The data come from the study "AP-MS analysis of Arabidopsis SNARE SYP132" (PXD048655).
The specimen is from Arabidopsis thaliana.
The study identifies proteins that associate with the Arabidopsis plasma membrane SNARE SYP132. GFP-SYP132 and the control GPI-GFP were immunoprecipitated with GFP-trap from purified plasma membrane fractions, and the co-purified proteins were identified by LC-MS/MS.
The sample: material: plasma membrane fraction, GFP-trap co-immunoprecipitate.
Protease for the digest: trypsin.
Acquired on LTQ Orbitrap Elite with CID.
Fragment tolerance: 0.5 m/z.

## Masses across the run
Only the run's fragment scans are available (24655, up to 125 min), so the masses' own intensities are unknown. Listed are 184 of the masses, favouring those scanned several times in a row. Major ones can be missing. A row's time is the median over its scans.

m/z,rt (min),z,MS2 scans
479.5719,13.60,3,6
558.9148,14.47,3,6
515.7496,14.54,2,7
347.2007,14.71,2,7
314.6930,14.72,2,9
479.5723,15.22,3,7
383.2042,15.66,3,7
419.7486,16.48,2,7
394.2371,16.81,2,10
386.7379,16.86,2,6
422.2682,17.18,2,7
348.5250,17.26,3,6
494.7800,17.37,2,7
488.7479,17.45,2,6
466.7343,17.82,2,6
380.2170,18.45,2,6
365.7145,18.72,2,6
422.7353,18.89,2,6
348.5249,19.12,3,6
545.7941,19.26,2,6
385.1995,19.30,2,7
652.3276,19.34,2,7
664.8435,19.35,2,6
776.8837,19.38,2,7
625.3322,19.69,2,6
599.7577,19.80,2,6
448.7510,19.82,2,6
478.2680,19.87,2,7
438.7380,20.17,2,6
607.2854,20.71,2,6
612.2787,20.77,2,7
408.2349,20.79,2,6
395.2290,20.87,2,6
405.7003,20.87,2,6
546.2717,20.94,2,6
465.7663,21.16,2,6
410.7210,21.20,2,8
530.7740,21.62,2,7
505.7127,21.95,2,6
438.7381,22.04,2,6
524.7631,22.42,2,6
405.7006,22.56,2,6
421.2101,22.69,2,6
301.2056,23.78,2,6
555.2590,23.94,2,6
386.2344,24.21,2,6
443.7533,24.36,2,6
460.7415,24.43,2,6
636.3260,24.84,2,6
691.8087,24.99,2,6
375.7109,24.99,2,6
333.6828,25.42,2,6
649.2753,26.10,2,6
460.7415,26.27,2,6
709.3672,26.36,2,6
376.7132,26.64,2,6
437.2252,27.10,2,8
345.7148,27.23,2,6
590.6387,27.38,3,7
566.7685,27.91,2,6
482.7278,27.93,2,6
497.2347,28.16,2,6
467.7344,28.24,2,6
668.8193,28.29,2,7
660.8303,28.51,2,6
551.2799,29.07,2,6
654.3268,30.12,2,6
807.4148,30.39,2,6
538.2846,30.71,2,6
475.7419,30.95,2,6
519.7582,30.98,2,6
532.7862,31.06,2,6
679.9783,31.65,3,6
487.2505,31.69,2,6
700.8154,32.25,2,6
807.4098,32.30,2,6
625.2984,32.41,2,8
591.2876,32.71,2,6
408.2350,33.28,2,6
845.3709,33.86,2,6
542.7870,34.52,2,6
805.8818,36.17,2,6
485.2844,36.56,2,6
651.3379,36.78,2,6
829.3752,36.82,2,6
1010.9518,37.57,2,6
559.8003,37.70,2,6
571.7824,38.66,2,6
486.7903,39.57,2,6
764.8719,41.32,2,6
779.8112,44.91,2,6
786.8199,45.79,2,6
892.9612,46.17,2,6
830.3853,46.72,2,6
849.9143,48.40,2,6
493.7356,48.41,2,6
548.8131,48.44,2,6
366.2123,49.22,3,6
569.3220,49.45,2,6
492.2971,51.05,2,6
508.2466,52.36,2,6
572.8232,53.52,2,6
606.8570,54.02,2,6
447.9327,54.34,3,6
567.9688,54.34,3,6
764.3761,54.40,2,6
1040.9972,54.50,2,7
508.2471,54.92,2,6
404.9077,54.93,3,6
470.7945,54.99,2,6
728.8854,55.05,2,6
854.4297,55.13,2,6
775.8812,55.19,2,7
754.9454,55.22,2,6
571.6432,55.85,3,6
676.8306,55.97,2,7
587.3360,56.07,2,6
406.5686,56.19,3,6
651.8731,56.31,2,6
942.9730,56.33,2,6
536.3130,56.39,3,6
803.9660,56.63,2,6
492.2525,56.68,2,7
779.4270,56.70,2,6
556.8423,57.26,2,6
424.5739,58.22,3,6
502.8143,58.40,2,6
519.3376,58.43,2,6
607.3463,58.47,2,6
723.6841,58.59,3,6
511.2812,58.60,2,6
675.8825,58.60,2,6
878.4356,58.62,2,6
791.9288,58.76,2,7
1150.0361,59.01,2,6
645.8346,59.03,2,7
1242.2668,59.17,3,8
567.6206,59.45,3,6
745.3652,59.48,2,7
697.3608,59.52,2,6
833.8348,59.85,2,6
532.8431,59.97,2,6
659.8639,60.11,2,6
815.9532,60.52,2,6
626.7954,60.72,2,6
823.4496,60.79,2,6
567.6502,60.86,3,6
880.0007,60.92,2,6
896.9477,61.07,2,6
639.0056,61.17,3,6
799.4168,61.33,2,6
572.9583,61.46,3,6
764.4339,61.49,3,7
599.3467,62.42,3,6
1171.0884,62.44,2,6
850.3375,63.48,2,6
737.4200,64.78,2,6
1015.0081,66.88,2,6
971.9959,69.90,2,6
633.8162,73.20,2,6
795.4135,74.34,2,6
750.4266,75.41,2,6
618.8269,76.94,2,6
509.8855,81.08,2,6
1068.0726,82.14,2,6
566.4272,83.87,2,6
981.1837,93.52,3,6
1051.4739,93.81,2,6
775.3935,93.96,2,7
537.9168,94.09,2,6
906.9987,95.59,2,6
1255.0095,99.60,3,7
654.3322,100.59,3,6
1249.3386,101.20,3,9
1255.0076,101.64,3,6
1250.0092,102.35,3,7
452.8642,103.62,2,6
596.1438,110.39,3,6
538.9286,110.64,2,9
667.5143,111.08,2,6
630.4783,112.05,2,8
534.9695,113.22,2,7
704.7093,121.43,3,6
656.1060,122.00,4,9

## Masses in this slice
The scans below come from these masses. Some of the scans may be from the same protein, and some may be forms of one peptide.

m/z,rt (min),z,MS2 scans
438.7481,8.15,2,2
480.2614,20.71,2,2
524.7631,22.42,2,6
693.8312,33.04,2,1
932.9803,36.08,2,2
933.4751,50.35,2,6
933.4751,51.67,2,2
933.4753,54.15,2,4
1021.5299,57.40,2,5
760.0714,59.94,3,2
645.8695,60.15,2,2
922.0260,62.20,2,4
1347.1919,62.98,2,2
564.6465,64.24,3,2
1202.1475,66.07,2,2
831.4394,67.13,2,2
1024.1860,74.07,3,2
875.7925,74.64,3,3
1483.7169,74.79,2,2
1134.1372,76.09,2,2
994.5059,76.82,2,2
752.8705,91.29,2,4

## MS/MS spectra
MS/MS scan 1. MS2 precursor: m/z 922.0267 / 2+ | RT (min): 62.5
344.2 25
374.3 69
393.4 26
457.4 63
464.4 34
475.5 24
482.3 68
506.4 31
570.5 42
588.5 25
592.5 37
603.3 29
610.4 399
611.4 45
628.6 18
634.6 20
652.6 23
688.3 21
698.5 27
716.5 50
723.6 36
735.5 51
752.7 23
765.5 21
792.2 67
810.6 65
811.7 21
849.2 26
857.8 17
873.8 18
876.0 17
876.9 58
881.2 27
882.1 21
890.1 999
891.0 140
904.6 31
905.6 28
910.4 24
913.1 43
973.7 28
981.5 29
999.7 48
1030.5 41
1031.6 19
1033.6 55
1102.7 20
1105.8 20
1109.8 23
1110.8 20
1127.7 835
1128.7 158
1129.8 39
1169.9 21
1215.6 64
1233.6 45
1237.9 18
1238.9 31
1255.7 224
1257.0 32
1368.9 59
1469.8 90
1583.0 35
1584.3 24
Labelled peaks:
b3: 374.3
b4-H2O: 457.4
b5-H2O: 570.5
b5: 588.5
y5-H2O: 592.5
y5: 610.4
y5 isotope: 611.4
a6: 688.3
b6-H2O: 698.5
b6: 716.5
y6: 723.6
y13(2+): 735.5
y14(2+): 792.2
y7: 810.6
y7 isotope: 811.7
precursor-H2O(2+): 913.1
y8: 973.7
b9: 1033.6
b10-H2O: 1102.7
y10-H2O: 1109.8
y10-H2O isotope: 1110.8
y10: 1127.7
y10 isotope: 1128.7
b11-H2O: 1215.6
b11: 1233.6
y11: 1255.7
y12: 1368.9
y13: 1469.8
y14: 1583.0
Best candidate: M(ox)IITLQPGYSIPPLRK
Assignment confidence: 99%

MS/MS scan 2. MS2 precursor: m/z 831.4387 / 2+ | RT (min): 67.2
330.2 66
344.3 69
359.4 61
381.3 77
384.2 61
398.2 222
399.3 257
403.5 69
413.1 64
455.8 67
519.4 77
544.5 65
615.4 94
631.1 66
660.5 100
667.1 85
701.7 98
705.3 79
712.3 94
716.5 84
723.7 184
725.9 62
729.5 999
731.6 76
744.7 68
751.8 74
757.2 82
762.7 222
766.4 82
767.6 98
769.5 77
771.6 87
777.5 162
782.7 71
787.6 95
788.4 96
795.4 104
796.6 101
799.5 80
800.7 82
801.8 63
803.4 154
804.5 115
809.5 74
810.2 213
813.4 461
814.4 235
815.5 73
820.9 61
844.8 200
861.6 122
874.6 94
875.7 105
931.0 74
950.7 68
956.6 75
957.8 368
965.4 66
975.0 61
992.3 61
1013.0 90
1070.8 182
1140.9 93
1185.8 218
Labelled peaks:
b3: 330.2
y4: 519.4
y11(2+): 667.1
y12(2+): 723.7
y6: 729.5
y13(2+): 788.4
b7-H2O: 800.7
y7: 844.8
y8: 957.8
y9: 1070.8
y10: 1185.8
Best candidate: SELFDLLDPLKSER
Assignment confidence: 99%

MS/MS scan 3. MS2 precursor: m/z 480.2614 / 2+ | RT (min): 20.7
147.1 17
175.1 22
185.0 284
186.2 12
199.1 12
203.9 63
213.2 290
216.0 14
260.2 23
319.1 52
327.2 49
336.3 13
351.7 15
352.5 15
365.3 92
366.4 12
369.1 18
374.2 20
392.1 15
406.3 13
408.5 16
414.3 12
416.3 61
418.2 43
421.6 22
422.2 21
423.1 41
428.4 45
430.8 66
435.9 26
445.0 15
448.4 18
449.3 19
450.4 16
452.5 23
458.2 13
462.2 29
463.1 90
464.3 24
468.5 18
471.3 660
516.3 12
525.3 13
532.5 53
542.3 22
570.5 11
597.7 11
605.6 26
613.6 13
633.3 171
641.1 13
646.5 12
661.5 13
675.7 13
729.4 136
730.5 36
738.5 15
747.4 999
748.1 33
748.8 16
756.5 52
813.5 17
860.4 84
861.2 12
Labelled peaks:
a2: 185.0
y2: 203.9
b2: 213.2
y3: 319.1
b3: 327.2
y7-H2O(2+): 365.3
y7(2+): 374.2
y4: 418.2
b4: 428.4
y8(2+): 430.8
precursor-H2O(2+): 471.3
b5: 542.3
y6: 633.3
y7-H2O: 729.4
y7-H2O isotope: 730.5
y7: 747.4
b7: 756.5
y8: 860.4
y8 isotope: 861.2
Best candidate: VLNTNVDGK
Assignment confidence: 99%

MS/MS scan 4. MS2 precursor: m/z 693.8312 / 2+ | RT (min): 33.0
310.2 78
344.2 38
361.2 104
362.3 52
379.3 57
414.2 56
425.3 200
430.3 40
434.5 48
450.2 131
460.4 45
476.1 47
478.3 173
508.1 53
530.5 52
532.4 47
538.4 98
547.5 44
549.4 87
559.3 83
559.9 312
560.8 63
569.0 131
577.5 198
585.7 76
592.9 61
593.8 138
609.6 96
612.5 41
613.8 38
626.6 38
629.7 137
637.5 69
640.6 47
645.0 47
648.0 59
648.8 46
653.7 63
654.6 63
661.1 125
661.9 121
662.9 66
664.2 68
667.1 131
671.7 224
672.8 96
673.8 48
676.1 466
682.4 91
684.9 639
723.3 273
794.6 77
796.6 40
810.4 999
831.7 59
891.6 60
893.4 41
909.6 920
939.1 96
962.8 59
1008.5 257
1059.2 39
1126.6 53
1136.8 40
Labelled peaks:
y2: 310.2
b3-H2O: 361.2
b3: 379.3
y3: 425.3
a4: 450.2
b4-H2O: 460.4
b4: 478.3
y4: 538.4
a5: 549.4
b5-H2O: 559.3
y10-H2O(2+): 559.9
y10(2+): 569.0
b5: 577.5
y5: 609.6
precursor-H2O(2+): 684.9
y6: 723.3
y7: 810.4
y8-H2O: 891.6
y8: 909.6
y9: 1008.5
Best candidate: YSQVVSNALDM(diox)K
Assignment confidence: 90%

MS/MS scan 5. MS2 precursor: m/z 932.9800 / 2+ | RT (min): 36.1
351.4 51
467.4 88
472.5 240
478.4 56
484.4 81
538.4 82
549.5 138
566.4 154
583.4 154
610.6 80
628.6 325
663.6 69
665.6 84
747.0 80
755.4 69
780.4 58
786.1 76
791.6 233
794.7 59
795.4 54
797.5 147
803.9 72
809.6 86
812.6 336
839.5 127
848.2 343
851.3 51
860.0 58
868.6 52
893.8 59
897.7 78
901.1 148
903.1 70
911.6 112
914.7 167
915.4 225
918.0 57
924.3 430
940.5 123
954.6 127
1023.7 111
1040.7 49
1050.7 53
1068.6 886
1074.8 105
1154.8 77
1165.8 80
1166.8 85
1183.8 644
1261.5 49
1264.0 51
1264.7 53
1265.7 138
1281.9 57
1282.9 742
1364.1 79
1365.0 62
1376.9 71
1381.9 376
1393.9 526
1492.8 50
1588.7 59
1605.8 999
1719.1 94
Labelled peaks:
b5-NH3: 467.4
y4: 472.5
b5: 484.4
b6-NH3: 566.4
b6: 583.4
y5-H2O: 610.6
y5: 628.6
b7-NH3: 665.6
b8-NH3: 780.4
y6: 791.6
b8: 797.5
y13(2+): 812.6
y14(2+): 848.2
b15(2+): 860.0
b9-H2O: 893.8
y15(2+): 897.7
b9: 911.6
precursor-H2O(2+): 924.3
y7: 954.6
y8-H2O: 1050.7
y8: 1068.6
b10: 1074.8
y9-H2O: 1165.8
y9: 1183.8
y10-H2O: 1264.7
y10-NH3: 1265.7
y10: 1282.9
b12-NH3: 1376.9
y11: 1381.9
b12: 1393.9
y12-NH3: 1492.8
b14-NH3: 1588.7
b14: 1605.8
b15: 1719.1
Best candidate: AVANQVVDNYYRPDLK
Assignment confidence: 99%

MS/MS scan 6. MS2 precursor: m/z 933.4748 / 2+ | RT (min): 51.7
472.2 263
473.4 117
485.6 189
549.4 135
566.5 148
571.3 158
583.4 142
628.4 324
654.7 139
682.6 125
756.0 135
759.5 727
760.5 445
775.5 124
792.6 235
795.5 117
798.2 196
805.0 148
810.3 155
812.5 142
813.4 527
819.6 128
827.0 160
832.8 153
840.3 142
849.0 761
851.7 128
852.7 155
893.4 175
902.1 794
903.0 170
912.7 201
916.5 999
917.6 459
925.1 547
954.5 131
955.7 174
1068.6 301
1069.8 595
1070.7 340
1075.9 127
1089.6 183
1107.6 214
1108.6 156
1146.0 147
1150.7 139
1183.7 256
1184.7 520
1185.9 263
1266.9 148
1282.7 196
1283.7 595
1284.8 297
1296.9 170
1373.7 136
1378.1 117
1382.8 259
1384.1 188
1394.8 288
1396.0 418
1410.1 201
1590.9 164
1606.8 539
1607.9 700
Against scan 5, this peptide measures about 0.99 Da heavier. Shared peaks include that scan's b6, y4, y5 and y7.
Labelled peaks:
y4: 472.2
b6-NH3: 566.5
b6: 583.4
y5: 628.4
b7: 682.6
y12(2+): 756.0
y13(2+): 813.4
b9: 912.7
y7: 954.5
y8: 1069.8
y8 isotope: 1070.7
y9: 1184.7
y10: 1283.7
y10 isotope: 1284.8
y11: 1382.8
b12: 1394.8
b14: 1606.8
Best candidate: AVANQVVDN(deam)YYRPDLK
Assignment confidence: 90%

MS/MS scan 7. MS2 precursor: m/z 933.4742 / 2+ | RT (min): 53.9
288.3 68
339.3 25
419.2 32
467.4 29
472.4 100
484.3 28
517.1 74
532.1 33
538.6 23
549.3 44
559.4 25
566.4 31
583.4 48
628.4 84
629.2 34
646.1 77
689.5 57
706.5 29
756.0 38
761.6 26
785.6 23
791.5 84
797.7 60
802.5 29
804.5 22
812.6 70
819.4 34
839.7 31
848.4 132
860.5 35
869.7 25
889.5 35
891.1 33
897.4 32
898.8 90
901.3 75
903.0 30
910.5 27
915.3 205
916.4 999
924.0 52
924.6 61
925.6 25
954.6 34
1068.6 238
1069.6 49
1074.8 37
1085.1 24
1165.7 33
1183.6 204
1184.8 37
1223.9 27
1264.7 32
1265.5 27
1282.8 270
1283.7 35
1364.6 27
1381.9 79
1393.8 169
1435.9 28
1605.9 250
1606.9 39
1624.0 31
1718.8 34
Labelled peaks:
b4-NH3: 339.3
b5-NH3: 467.4
y4: 472.4
b5: 484.3
b6-NH3: 566.4
b6: 583.4
y5: 628.4
y5 isotope: 629.2
y6: 791.5
b8: 797.7
y13(2+): 812.6
y14(2+): 848.4
y7: 954.6
y8: 1068.6
y8 isotope: 1069.6
y9-H2O: 1165.7
y9: 1183.6
y9 isotope: 1184.8
y10-H2O: 1264.7
y10-H2O isotope: 1265.5
y10: 1282.8
y10 isotope: 1283.7
y11: 1381.9
b12: 1393.8
b14: 1605.9
y13: 1624.0
Best candidate: AVANQVVDNYYRPDLK at M+1
Assignment confidence: 90%

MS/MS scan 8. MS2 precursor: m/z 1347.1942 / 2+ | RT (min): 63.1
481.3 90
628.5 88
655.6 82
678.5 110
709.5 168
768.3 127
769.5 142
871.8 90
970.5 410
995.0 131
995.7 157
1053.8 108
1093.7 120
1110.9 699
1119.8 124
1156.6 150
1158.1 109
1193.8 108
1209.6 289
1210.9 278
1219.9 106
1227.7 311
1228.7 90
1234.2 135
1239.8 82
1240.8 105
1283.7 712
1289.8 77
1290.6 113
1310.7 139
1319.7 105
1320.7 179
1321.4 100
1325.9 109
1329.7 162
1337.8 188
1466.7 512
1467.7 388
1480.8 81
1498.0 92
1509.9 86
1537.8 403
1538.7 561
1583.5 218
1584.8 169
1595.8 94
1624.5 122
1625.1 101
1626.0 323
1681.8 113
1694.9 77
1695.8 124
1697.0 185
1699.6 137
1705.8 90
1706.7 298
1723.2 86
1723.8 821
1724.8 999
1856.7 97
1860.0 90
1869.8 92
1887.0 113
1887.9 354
Labelled peaks:
b6: 655.6
y6: 678.5
b7-NH3: 709.5
b14(2+): 769.5
y8: 970.5
b9: 995.7
b10-NH3: 1093.7
b10 or y20-H2O(2+): 1110.9
y20(2+): 1119.8
y10: 1156.6
b11: 1209.6
y11: 1227.7
y11 isotope: 1228.7
b12-H2O: 1319.7
b12-NH3: 1320.7
b12: 1337.8
b13: 1466.7
b13 isotope: 1467.7
a14: 1509.9
b14: 1537.8
y15-NH3: 1681.8
b16-H2O: 1705.8
b16: 1723.8
b16 isotope: 1724.8
b17-NH3: 1869.8
b17: 1887.0
Best candidate: NIVEQAAIRDVQEASVYEGYTLPK
Assignment confidence: 99%

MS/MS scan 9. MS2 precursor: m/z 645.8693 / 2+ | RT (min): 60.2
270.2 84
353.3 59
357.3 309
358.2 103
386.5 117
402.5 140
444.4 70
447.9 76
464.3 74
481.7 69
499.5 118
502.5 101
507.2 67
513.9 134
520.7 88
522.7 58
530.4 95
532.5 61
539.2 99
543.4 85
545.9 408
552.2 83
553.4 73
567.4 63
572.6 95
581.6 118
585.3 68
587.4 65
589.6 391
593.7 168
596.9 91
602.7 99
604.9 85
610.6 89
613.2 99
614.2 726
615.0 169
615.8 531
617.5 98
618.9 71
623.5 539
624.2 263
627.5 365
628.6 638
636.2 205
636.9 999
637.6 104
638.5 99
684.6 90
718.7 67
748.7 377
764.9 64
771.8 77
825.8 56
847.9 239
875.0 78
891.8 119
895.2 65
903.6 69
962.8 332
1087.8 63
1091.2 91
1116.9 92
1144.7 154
Labelled peaks:
b7(2+): 386.5
b4: 444.4
y4-H2O: 502.5
y4: 520.7
b5: 543.4
y9(2+): 545.9
y10(2+): 589.6
precursor-H2O(2+): 636.9
y6: 748.7
b7: 771.8
y7: 847.9
y8: 962.8
b10: 1144.7
Best candidate: ISKDVVEM(ox)LLK
Assignment confidence: 98%

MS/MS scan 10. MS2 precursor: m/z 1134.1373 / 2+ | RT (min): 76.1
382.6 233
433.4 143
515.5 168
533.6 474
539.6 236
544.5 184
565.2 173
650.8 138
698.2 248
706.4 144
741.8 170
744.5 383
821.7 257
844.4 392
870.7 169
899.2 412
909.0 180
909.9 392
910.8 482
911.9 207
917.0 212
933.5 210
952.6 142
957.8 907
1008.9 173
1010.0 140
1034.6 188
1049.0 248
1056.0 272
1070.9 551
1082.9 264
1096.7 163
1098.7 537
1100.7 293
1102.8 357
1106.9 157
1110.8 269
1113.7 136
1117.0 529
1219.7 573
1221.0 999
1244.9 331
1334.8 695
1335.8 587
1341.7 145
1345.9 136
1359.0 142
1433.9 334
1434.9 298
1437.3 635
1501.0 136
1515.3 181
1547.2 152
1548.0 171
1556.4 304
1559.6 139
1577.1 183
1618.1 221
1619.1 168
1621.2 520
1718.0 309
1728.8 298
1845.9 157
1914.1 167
Labelled peaks:
b6: 650.8
y16(2+): 909.0
b9: 933.5
y8: 1008.9
y8 isotope: 1010.0
y10: 1219.7
y11: 1334.8
y11 isotope: 1335.8
b13: 1359.0
y12: 1433.9
y12 isotope: 1434.9
y14: 1618.1
y14 isotope: 1619.1
Best candidate: LQIPVVAIVDPNVPLEFFEK
Assignment confidence: 90%

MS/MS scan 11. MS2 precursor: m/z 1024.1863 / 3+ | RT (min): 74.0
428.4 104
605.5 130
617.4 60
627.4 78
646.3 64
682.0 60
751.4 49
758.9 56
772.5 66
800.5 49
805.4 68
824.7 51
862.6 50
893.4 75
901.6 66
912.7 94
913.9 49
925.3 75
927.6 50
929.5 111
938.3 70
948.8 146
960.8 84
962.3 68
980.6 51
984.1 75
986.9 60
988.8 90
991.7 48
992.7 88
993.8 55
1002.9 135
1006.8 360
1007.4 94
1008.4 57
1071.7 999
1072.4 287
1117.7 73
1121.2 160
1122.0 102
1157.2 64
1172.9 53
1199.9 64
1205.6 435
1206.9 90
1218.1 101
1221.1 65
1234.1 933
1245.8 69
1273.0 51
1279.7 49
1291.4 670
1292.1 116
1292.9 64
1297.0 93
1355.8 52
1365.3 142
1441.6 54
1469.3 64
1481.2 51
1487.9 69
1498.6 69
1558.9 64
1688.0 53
Labelled peaks:
b5: 605.5
y7: 824.7
y15(2+): 893.4
b9: 929.5
y19(2+): 1071.7
y20(2+): 1121.2
y22(2+): 1205.6
y23(2+): 1234.1
y10: 1245.8
y24(2+): 1291.4
Best candidate: LDNFDGPAVGEVAVEAQLYEEAFAIFKK
Assignment confidence: 90%

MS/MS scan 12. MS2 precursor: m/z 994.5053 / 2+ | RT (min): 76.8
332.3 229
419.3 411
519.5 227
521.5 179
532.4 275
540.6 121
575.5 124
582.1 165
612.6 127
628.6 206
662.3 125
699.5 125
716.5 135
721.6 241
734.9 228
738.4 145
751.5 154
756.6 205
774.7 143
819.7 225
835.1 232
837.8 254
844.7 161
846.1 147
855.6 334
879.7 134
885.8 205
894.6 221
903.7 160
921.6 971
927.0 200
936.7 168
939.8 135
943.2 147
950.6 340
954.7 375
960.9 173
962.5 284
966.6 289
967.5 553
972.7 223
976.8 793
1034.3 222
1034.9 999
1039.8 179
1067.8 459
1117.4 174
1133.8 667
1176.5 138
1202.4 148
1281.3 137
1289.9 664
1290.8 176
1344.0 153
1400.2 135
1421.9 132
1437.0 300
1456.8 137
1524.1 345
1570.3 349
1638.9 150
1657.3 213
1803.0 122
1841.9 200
Labelled peaks:
y3: 332.3
y4: 419.3
y5: 532.4
y6-NH3: 628.6
b6: 699.5
b7-H2O: 738.4
b7: 756.6
y7: 774.7
b8-H2O: 837.8
b8: 855.6
y8-H2O: 903.7
y8: 921.6
b9-H2O: 936.7
b9: 954.7
y9: 1034.9
a10: 1039.8
b10: 1067.8
y10: 1133.8
y12: 1289.9
y12 isotope: 1290.8
b12: 1344.0
y13: 1437.0
b13: 1456.8
y14: 1524.1
b15-H2O: 1638.9
b17: 1841.9
Best candidate: SDVYSFGVVLM(ox)ELLSGQK
Assignment confidence: 99%

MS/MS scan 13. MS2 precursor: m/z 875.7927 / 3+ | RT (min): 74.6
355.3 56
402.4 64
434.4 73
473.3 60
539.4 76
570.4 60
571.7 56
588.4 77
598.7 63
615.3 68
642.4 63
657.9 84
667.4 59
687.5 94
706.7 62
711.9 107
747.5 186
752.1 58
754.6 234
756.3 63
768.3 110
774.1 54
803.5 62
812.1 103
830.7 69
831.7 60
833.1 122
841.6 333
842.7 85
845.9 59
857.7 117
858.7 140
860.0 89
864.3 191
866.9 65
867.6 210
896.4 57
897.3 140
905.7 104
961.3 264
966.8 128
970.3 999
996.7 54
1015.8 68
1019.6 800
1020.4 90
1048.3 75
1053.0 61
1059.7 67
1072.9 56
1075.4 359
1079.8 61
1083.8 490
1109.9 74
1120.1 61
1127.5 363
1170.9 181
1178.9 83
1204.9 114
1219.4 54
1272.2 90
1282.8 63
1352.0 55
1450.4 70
Labelled peaks:
y7(2+): 434.4
y4: 539.4
b6-H2O: 570.4
b6: 588.4
y5: 667.4
b7: 687.5
y12(2+): 711.9
y6: 754.6
y13(2+): 768.3
b14(2+): 774.1
b15(2+): 830.7
y14(2+): 841.6
y7: 867.6
y15(2+): 905.7
y16-H2O(2+): 961.3
y8: 966.8
y16(2+): 970.3
y17(2+): 1019.6
y9: 1079.8
y18(2+): 1083.8
y19(2+): 1127.5
y20(2+): 1170.9
y10: 1178.9
b11: 1204.9
y21-H2O(2+): 1219.4
Best candidate: LGDSSQVEQFINEVLVLSQINHR
Assignment confidence: 99%

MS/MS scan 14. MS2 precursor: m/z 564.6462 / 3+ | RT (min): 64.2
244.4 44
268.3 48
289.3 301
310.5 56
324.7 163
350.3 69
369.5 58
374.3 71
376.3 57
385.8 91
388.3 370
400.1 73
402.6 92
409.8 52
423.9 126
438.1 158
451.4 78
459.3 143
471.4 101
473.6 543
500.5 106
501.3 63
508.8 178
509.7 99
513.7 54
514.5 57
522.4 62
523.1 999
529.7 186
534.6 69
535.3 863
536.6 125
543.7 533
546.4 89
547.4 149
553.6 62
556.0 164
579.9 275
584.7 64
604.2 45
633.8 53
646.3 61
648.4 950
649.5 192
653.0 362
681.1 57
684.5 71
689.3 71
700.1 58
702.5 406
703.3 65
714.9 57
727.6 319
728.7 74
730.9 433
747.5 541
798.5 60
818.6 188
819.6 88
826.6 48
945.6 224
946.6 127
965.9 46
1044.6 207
Labelled peaks:
y5(2+): 268.3
y3: 289.3
y6(2+): 324.7
y7(2+): 374.3
y4: 388.3
y8(2+): 409.8
b7(2+): 438.1
b8(2+): 473.6
b9(2+): 523.1
y5: 535.3
y6: 648.4
y6 isotope: 649.5
b11(2+): 653.0
b12(2+): 702.5
b6: 727.6
b6 isotope: 728.7
b13(2+): 730.9
y7: 747.5
y8: 818.6
y8 isotope: 819.6
b8: 945.6
b8 isotope: 946.6
b9: 1044.6
Best candidate: AKREEIFAVIM(ox)VGGR
Assignment confidence: 99%

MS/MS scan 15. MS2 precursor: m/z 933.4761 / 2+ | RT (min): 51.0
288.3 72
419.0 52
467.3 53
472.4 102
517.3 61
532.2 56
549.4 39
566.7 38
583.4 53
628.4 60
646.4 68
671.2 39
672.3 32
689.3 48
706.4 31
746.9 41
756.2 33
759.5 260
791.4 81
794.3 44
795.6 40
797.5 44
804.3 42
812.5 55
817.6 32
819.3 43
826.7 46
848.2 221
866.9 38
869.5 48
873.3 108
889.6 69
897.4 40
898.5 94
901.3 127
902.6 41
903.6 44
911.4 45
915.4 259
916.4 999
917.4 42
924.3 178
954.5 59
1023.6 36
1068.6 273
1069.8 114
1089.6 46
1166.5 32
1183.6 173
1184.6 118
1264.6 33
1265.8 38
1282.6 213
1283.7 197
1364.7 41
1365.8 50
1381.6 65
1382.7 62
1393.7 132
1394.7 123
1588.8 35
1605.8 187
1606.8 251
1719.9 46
Labelled peaks:
b5-NH3: 467.3
y4: 472.4
b6: 583.4
y5: 628.4
y6: 791.4
b8: 797.5
y13(2+): 812.5
y14(2+): 848.2
y15(2+): 897.4
b9: 911.4
y7: 954.5
y8: 1068.6
y8 isotope: 1069.8
y9-NH3: 1166.5
y9: 1183.6
y9 isotope: 1184.6
y10-H2O: 1264.6
y10: 1282.6
y10 isotope: 1283.7
y11-NH3: 1364.7
a12: 1365.8
y11: 1381.6
y11 isotope: 1382.7
b12: 1393.7
b12 isotope: 1394.7
b14-NH3: 1588.8
b14: 1605.8
y13-NH3: 1606.8
Best candidate: AVANQVVDNYYRPDLK at M+1
Assignment confidence: 90%

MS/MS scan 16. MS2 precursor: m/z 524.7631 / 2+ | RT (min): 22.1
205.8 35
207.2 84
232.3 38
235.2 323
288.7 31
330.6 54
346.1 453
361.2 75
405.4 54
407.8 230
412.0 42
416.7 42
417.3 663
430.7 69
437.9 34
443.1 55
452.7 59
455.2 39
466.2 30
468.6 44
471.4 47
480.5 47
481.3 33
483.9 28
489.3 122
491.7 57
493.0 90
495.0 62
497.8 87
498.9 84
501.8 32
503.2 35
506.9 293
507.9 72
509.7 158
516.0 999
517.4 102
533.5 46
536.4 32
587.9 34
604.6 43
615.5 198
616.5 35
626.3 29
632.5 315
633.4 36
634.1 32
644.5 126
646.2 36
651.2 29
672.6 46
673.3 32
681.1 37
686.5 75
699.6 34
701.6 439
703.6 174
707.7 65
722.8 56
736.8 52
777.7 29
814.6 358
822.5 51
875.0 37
Labelled peaks:
a2: 207.2
y2: 232.3
b2: 235.2
y4: 346.1
b4: 405.4
y9(2+): 407.8
y5: 417.3
y10(2+): 489.3
precursor-H2O(2+): 516.0
b5: 533.5
b6-NH3: 615.5
b6-NH3 isotope: 616.5
b6: 632.5
b6 isotope: 633.4
y7: 644.5
y8: 701.6
b7: 703.6
y9: 814.6
Best candidate: AM(diox)IGQVAGGGR
Assignment confidence: 90%

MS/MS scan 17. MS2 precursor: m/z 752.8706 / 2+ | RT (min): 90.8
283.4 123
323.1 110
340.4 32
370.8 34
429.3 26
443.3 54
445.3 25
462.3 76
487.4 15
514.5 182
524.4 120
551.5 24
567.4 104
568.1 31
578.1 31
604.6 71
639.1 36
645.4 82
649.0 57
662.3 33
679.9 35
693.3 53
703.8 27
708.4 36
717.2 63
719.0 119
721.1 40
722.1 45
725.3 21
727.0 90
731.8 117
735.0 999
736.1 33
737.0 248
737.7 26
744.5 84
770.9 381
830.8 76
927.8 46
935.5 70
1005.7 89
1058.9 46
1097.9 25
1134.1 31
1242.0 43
Labelled peaks: no ion series assigned
Best candidate: not identified

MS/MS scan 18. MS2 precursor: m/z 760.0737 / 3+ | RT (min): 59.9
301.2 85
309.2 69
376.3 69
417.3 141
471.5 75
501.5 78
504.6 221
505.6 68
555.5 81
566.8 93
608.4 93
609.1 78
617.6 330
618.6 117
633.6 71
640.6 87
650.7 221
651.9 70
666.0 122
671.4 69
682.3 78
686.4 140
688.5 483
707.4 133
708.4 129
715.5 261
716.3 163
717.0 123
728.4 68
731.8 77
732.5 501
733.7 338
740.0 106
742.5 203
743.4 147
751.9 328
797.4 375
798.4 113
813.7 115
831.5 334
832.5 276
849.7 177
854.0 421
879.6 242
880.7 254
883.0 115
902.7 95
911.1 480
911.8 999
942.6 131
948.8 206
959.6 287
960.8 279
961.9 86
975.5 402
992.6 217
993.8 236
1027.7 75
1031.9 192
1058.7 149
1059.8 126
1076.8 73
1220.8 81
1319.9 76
Labelled peaks:
y4: 417.3
y5: 504.6
y5 isotope: 505.6
b5-H2O: 555.5
y12(2+): 609.1
y6: 617.6
y6 isotope: 618.6
y18(3+): 650.7
y13(2+): 666.0
b6: 686.4
y19(3+): 688.5
y7: 732.5
y15(2+): 797.4
y8-H2O: 813.7
y8 or b15(2+): 831.5
b7: 849.7
y17(2+): 911.1
b8: 948.8
y9: 959.6
y18(2+): 975.5
y19(2+): 1031.9
y10: 1058.7
y10 isotope: 1059.8
b11: 1220.8
b12: 1319.9
Best candidate: SELKDLYVNSAVQVDISGGRK
Assignment confidence: 99%

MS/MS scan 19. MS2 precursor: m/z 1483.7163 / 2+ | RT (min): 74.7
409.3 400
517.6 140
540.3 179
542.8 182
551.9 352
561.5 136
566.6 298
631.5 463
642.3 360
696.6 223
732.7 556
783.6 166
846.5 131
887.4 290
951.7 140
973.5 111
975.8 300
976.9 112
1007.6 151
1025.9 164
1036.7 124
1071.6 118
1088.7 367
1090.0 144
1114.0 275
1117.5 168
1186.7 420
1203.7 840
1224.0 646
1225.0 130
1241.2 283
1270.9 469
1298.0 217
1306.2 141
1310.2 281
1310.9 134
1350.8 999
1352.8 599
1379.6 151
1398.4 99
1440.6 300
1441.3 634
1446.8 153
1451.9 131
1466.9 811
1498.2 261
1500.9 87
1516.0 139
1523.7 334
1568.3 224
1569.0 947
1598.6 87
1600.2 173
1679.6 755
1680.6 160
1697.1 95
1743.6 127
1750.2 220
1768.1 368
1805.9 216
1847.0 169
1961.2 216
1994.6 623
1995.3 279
Labelled peaks:
y4: 517.6
y5: 631.5
y6: 732.7
y7: 846.5
y8: 975.8
y8 isotope: 976.9
y9-NH3: 1071.6
y9: 1088.7
y10: 1203.7
y21(2+): 1241.2
b12: 1270.9
y11: 1350.8
b14-H2O: 1451.9
y13: 1569.0
y14: 1697.1
y15: 1768.1
Best candidate: GVELSELDEQVAQAFFDLENTNQELK
Assignment confidence: 99%

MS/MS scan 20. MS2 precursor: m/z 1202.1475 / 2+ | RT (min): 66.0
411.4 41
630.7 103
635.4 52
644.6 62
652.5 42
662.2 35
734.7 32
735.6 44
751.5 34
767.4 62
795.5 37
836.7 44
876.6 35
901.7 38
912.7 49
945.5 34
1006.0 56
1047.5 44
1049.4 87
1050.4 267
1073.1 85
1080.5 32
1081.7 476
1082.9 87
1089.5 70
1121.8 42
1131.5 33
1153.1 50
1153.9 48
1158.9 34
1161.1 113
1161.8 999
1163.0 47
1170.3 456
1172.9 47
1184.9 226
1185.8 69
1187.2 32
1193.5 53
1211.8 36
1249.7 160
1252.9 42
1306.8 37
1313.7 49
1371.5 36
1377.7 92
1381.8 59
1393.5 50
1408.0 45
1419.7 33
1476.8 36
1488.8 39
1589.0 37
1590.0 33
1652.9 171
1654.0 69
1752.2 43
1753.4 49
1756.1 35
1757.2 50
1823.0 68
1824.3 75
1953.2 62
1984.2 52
Labelled peaks:
y6: 630.7
b6-NH3: 635.4
b6: 652.5
b7: 751.5
y15(2+): 876.6
y19(2+): 1081.7
y11: 1249.7
y12: 1377.7
b12-NH3: 1381.8
y13-NH3: 1488.8
y14: 1652.9
y14 isotope: 1654.0
b15-H2O: 1756.1
y16: 1823.0
Best candidate: QIPIEAVFQKDEM(ox)IDIIGVTK
Assignment confidence: 90%

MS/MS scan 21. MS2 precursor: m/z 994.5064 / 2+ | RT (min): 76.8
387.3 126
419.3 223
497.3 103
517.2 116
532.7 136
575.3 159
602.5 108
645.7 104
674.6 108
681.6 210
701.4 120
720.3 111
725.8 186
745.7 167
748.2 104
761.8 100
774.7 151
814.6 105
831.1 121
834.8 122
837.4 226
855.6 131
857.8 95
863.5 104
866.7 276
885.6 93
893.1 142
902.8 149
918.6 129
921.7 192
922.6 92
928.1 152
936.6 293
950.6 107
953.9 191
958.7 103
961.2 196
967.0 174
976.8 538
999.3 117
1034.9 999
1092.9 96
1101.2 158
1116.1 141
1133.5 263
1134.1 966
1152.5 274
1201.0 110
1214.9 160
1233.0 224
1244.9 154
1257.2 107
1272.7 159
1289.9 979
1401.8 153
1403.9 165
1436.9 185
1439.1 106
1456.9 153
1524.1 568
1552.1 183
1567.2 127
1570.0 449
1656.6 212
Same precursor as scan 12 and at about the same time. Recurring here: scan 12's y5, y7, y8, y9, y10, y12, y13 and y14.
Labelled peaks:
y4: 419.3
y5: 532.7
y6: 645.7
b6-H2O: 681.6
y7: 774.7
b8: 855.6
y8: 921.7
y8 isotope: 922.6
b9-H2O: 936.6
y9: 1034.9
y10: 1134.1
b11: 1214.9
y11: 1233.0
y12: 1289.9
y13: 1436.9
b13: 1456.9
y14: 1524.1
b14-H2O: 1552.1
b14: 1570.0
Best candidate: SDVYSFGVVLM(ox)ELLSGQK
Assignment confidence: 99%

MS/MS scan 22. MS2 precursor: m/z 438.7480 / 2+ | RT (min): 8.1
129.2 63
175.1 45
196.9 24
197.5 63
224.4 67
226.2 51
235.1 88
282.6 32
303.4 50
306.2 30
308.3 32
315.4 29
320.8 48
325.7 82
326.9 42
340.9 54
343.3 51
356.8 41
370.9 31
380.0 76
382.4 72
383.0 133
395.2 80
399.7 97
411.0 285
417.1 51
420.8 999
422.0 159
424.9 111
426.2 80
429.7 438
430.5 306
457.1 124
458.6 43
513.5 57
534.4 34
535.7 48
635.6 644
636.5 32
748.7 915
Labelled peaks:
y2: 303.4
a3: 315.4
b3-H2O: 325.7
precursor-H2O(2+): 429.7
y5: 534.4
y6: 635.6
y6 isotope: 636.5
y7: 748.7
Best candidate: KITSSGQR
Assignment confidence: 80%
Next best: anything else - 20%

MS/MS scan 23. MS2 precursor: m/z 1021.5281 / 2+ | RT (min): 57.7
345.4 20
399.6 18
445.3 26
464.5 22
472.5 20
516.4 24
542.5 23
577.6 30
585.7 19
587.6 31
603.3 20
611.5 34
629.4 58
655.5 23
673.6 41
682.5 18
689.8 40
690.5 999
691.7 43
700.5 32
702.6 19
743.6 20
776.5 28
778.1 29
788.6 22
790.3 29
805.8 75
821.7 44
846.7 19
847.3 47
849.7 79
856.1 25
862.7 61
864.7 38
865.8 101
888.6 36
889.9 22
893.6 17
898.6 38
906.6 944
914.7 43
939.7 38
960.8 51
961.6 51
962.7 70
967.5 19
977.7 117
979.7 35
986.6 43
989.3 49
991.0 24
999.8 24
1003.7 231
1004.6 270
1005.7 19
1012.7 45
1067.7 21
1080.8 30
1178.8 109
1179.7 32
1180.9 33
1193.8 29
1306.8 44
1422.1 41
Labelled peaks:
y15(2+): 821.7
b8-H2O: 846.7
y8: 849.7
b8: 864.7
y17(2+): 914.7
y9: 962.7
precursor-H2O(2+): 1012.7
b10: 1080.8
y11: 1178.8
y11 isotope: 1179.7
b11: 1193.8
y12: 1306.8
Best candidate: ITVSGYDKSEIGQFAATVR
Assignment confidence: 90%

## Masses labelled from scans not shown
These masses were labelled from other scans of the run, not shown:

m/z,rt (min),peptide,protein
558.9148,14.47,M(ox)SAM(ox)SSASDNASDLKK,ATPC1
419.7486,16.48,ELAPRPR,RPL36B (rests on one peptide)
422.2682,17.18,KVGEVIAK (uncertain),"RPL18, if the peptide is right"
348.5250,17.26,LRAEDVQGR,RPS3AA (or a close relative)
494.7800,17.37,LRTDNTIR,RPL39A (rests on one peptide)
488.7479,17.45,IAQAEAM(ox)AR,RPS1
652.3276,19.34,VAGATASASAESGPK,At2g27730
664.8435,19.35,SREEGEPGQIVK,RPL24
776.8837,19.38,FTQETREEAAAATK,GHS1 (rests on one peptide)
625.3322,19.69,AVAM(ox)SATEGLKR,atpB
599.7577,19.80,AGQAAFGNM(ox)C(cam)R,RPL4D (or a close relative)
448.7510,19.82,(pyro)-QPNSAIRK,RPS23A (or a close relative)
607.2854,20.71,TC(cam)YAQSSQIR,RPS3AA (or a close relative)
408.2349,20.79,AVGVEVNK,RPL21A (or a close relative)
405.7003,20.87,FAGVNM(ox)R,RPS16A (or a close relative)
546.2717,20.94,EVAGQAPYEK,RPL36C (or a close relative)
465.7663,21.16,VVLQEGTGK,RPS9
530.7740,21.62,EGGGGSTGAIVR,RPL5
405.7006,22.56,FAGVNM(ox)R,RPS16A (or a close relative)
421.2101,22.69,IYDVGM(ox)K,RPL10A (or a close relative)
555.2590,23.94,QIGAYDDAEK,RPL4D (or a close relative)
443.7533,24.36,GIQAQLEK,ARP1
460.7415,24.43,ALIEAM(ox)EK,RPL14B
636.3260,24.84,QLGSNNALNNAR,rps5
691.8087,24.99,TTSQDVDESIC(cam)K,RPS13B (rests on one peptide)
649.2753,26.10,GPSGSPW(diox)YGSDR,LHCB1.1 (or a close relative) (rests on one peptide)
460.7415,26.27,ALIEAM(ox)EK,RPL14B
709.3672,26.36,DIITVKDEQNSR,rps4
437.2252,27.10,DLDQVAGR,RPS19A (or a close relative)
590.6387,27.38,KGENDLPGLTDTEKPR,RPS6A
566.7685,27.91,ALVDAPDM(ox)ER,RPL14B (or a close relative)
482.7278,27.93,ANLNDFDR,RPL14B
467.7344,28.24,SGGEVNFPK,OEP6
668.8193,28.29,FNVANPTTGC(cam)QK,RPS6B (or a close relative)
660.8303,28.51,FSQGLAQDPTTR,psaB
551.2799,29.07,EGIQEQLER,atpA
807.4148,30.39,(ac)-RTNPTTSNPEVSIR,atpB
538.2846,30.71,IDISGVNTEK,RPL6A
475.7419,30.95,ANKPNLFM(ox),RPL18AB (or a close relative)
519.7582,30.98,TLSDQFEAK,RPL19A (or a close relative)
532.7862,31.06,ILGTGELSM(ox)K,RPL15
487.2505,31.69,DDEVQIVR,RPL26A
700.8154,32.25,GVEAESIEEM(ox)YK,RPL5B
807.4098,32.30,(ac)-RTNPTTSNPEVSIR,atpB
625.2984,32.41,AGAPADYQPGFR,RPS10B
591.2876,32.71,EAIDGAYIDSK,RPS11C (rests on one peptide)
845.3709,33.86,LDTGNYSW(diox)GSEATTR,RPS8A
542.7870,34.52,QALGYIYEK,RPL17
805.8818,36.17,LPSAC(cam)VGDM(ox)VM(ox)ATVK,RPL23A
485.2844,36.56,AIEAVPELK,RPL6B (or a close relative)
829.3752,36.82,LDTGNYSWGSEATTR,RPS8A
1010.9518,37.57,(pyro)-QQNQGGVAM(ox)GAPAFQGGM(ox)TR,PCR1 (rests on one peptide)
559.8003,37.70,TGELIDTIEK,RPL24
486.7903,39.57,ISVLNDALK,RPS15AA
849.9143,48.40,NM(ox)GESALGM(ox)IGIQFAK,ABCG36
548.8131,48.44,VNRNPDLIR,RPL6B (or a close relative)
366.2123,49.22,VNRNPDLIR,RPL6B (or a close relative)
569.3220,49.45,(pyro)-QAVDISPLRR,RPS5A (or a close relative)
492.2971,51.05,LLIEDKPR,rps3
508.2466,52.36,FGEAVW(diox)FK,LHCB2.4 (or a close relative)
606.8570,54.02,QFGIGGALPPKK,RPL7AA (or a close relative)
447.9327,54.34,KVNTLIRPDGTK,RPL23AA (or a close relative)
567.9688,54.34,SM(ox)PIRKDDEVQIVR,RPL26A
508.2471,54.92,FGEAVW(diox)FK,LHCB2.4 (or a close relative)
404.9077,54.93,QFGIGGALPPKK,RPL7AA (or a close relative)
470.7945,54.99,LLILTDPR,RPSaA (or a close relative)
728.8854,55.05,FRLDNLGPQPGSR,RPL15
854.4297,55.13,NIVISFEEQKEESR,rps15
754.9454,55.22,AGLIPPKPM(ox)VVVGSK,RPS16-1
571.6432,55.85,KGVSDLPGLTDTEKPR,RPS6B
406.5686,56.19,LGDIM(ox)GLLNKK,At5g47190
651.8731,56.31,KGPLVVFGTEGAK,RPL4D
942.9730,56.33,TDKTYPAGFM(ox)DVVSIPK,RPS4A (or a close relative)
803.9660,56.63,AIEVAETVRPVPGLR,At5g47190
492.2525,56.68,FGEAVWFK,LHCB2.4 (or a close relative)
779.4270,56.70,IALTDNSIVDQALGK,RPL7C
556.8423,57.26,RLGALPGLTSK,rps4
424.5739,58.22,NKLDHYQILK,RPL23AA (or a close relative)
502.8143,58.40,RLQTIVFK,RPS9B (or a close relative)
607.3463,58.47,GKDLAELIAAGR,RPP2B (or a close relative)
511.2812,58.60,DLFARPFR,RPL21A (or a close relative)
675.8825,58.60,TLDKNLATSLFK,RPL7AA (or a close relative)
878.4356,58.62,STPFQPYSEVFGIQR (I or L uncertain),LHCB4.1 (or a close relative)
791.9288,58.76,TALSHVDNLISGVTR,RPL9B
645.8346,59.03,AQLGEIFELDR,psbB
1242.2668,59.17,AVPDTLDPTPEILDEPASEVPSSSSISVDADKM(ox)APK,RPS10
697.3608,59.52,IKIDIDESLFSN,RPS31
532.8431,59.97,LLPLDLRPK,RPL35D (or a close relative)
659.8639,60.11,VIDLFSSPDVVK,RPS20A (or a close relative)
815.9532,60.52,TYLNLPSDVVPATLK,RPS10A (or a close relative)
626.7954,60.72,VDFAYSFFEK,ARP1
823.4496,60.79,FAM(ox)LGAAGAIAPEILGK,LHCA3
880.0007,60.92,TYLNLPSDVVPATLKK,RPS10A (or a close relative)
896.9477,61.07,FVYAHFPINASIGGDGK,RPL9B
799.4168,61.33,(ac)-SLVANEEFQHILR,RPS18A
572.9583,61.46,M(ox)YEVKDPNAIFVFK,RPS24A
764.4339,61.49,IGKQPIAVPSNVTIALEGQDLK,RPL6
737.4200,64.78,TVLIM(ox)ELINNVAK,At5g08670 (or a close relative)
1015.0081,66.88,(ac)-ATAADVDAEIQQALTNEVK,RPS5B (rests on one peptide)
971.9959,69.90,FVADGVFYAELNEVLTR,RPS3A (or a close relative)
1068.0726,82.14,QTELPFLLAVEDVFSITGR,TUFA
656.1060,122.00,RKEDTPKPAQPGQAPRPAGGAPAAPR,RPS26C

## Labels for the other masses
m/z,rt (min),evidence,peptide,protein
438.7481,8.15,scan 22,KITSSGQR (uncertain),"RPS19C, if the peptide is right"
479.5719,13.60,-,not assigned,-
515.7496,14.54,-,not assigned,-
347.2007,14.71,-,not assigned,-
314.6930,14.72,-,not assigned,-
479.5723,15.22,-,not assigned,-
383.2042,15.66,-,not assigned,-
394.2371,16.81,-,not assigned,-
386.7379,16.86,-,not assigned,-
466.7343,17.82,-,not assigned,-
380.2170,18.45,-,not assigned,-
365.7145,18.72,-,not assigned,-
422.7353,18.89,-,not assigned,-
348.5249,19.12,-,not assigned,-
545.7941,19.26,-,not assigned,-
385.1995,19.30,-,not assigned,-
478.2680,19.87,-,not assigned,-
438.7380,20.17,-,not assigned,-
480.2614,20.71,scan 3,VLNTNVDGK,RPS18A
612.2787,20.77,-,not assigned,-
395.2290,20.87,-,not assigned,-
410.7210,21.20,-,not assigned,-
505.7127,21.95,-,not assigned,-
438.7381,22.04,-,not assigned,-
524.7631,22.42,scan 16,AM(diox)IGQVAGGGR,RPL8A (or a close relative)
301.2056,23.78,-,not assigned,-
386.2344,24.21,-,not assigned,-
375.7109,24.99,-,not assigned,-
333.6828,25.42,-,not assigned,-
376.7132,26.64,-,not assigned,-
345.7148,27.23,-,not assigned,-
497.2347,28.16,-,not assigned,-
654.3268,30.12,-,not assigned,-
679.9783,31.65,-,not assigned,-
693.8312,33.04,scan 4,YSQVVSNALDM(diox)K,RPS18A
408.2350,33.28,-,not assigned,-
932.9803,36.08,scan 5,AVANQVVDNYYRPDLK,RPL28A
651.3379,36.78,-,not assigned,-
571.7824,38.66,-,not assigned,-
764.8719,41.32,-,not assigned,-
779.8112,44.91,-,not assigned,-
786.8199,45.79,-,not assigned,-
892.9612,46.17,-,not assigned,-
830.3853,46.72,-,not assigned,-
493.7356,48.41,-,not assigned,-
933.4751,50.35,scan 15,AVANQVVDNYYRPDLK at M+1,RPL28A
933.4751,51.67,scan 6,AVANQVVDN(deam)YYRPDLK,RPL28A
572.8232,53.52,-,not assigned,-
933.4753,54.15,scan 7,AVANQVVDNYYRPDLK at M+1,RPL28A
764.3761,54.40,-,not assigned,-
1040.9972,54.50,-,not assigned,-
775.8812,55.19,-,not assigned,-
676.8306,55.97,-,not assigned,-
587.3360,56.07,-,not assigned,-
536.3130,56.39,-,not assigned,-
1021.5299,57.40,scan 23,ITVSGYDKSEIGQFAATVR,RPL6
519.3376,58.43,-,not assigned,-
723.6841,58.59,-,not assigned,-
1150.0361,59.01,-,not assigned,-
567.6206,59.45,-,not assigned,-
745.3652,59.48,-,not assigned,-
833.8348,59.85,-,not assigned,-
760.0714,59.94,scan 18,SELKDLYVNSAVQVDISGGRK,RPS7A
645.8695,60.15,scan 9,ISKDVVEM(ox)LLK,VHA-G1
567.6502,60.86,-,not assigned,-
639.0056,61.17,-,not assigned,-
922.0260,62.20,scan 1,M(ox)IITLQPGYSIPPLRK,rpl23-A
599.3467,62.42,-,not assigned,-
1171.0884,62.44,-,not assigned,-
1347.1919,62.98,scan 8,NIVEQAAIRDVQEASVYEGYTLPK,RPS26C (or a close relative)
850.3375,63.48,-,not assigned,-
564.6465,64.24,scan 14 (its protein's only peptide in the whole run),AKREEIFAVIM(ox)VGGR,RPL21 (rests on one peptide)
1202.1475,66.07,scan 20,QIPIEAVFQKDEM(ox)IDIIGVTK,ARP1
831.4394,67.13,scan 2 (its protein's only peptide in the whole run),SELFDLLDPLKSER,PPI1 (rests on one peptide)
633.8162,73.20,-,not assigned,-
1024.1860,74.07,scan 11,LDNFDGPAVGEVAVEAQLYEEAFAIFKK,CHC2
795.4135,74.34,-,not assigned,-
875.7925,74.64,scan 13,LGDSSQVEQFINEVLVLSQINHR,WAK1
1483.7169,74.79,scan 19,GVELSELDEQVAQAFFDLENTNQELK,RPS7A
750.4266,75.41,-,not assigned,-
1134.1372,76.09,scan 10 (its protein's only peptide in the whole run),LQIPVVAIVDPNVPLEFFEK,RPS2 (rests on one peptide)
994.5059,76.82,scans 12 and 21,SDVYSFGVVLM(ox)ELLSGQK,WAK1 (or a close relative)
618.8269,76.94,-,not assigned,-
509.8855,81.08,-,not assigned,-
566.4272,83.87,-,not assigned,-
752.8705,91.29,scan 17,not assigned,-
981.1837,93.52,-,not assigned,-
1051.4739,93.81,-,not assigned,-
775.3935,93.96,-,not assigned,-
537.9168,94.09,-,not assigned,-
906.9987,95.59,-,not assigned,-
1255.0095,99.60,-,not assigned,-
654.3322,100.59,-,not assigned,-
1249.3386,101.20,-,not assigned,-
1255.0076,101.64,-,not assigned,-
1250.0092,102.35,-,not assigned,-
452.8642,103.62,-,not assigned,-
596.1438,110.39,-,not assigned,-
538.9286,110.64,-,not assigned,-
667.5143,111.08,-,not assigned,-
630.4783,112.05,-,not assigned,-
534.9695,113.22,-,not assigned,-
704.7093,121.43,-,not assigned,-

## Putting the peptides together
- Scans 3 and 4: 2 peptides of Small ribosomal subunit protein uS13z/uS13y/uS13x (RPS18A, P34788). These scans cover residues 15-23 and 95-106 of its 152 residues.
- Scans 12, 13 and 21: 2 peptides of Wall-associated receptor kinase 1 (WAK1, Q39191). These scans cover residues 441-463 and 591-608 of its 735 residues. 1 of the peptides could also come from a close relative.
- Scans 18 and 19: 2 peptides of Small ribosomal subunit protein eS7z (RPS7A, Q9C514). These scans cover residues 13-59 of its 191 residues.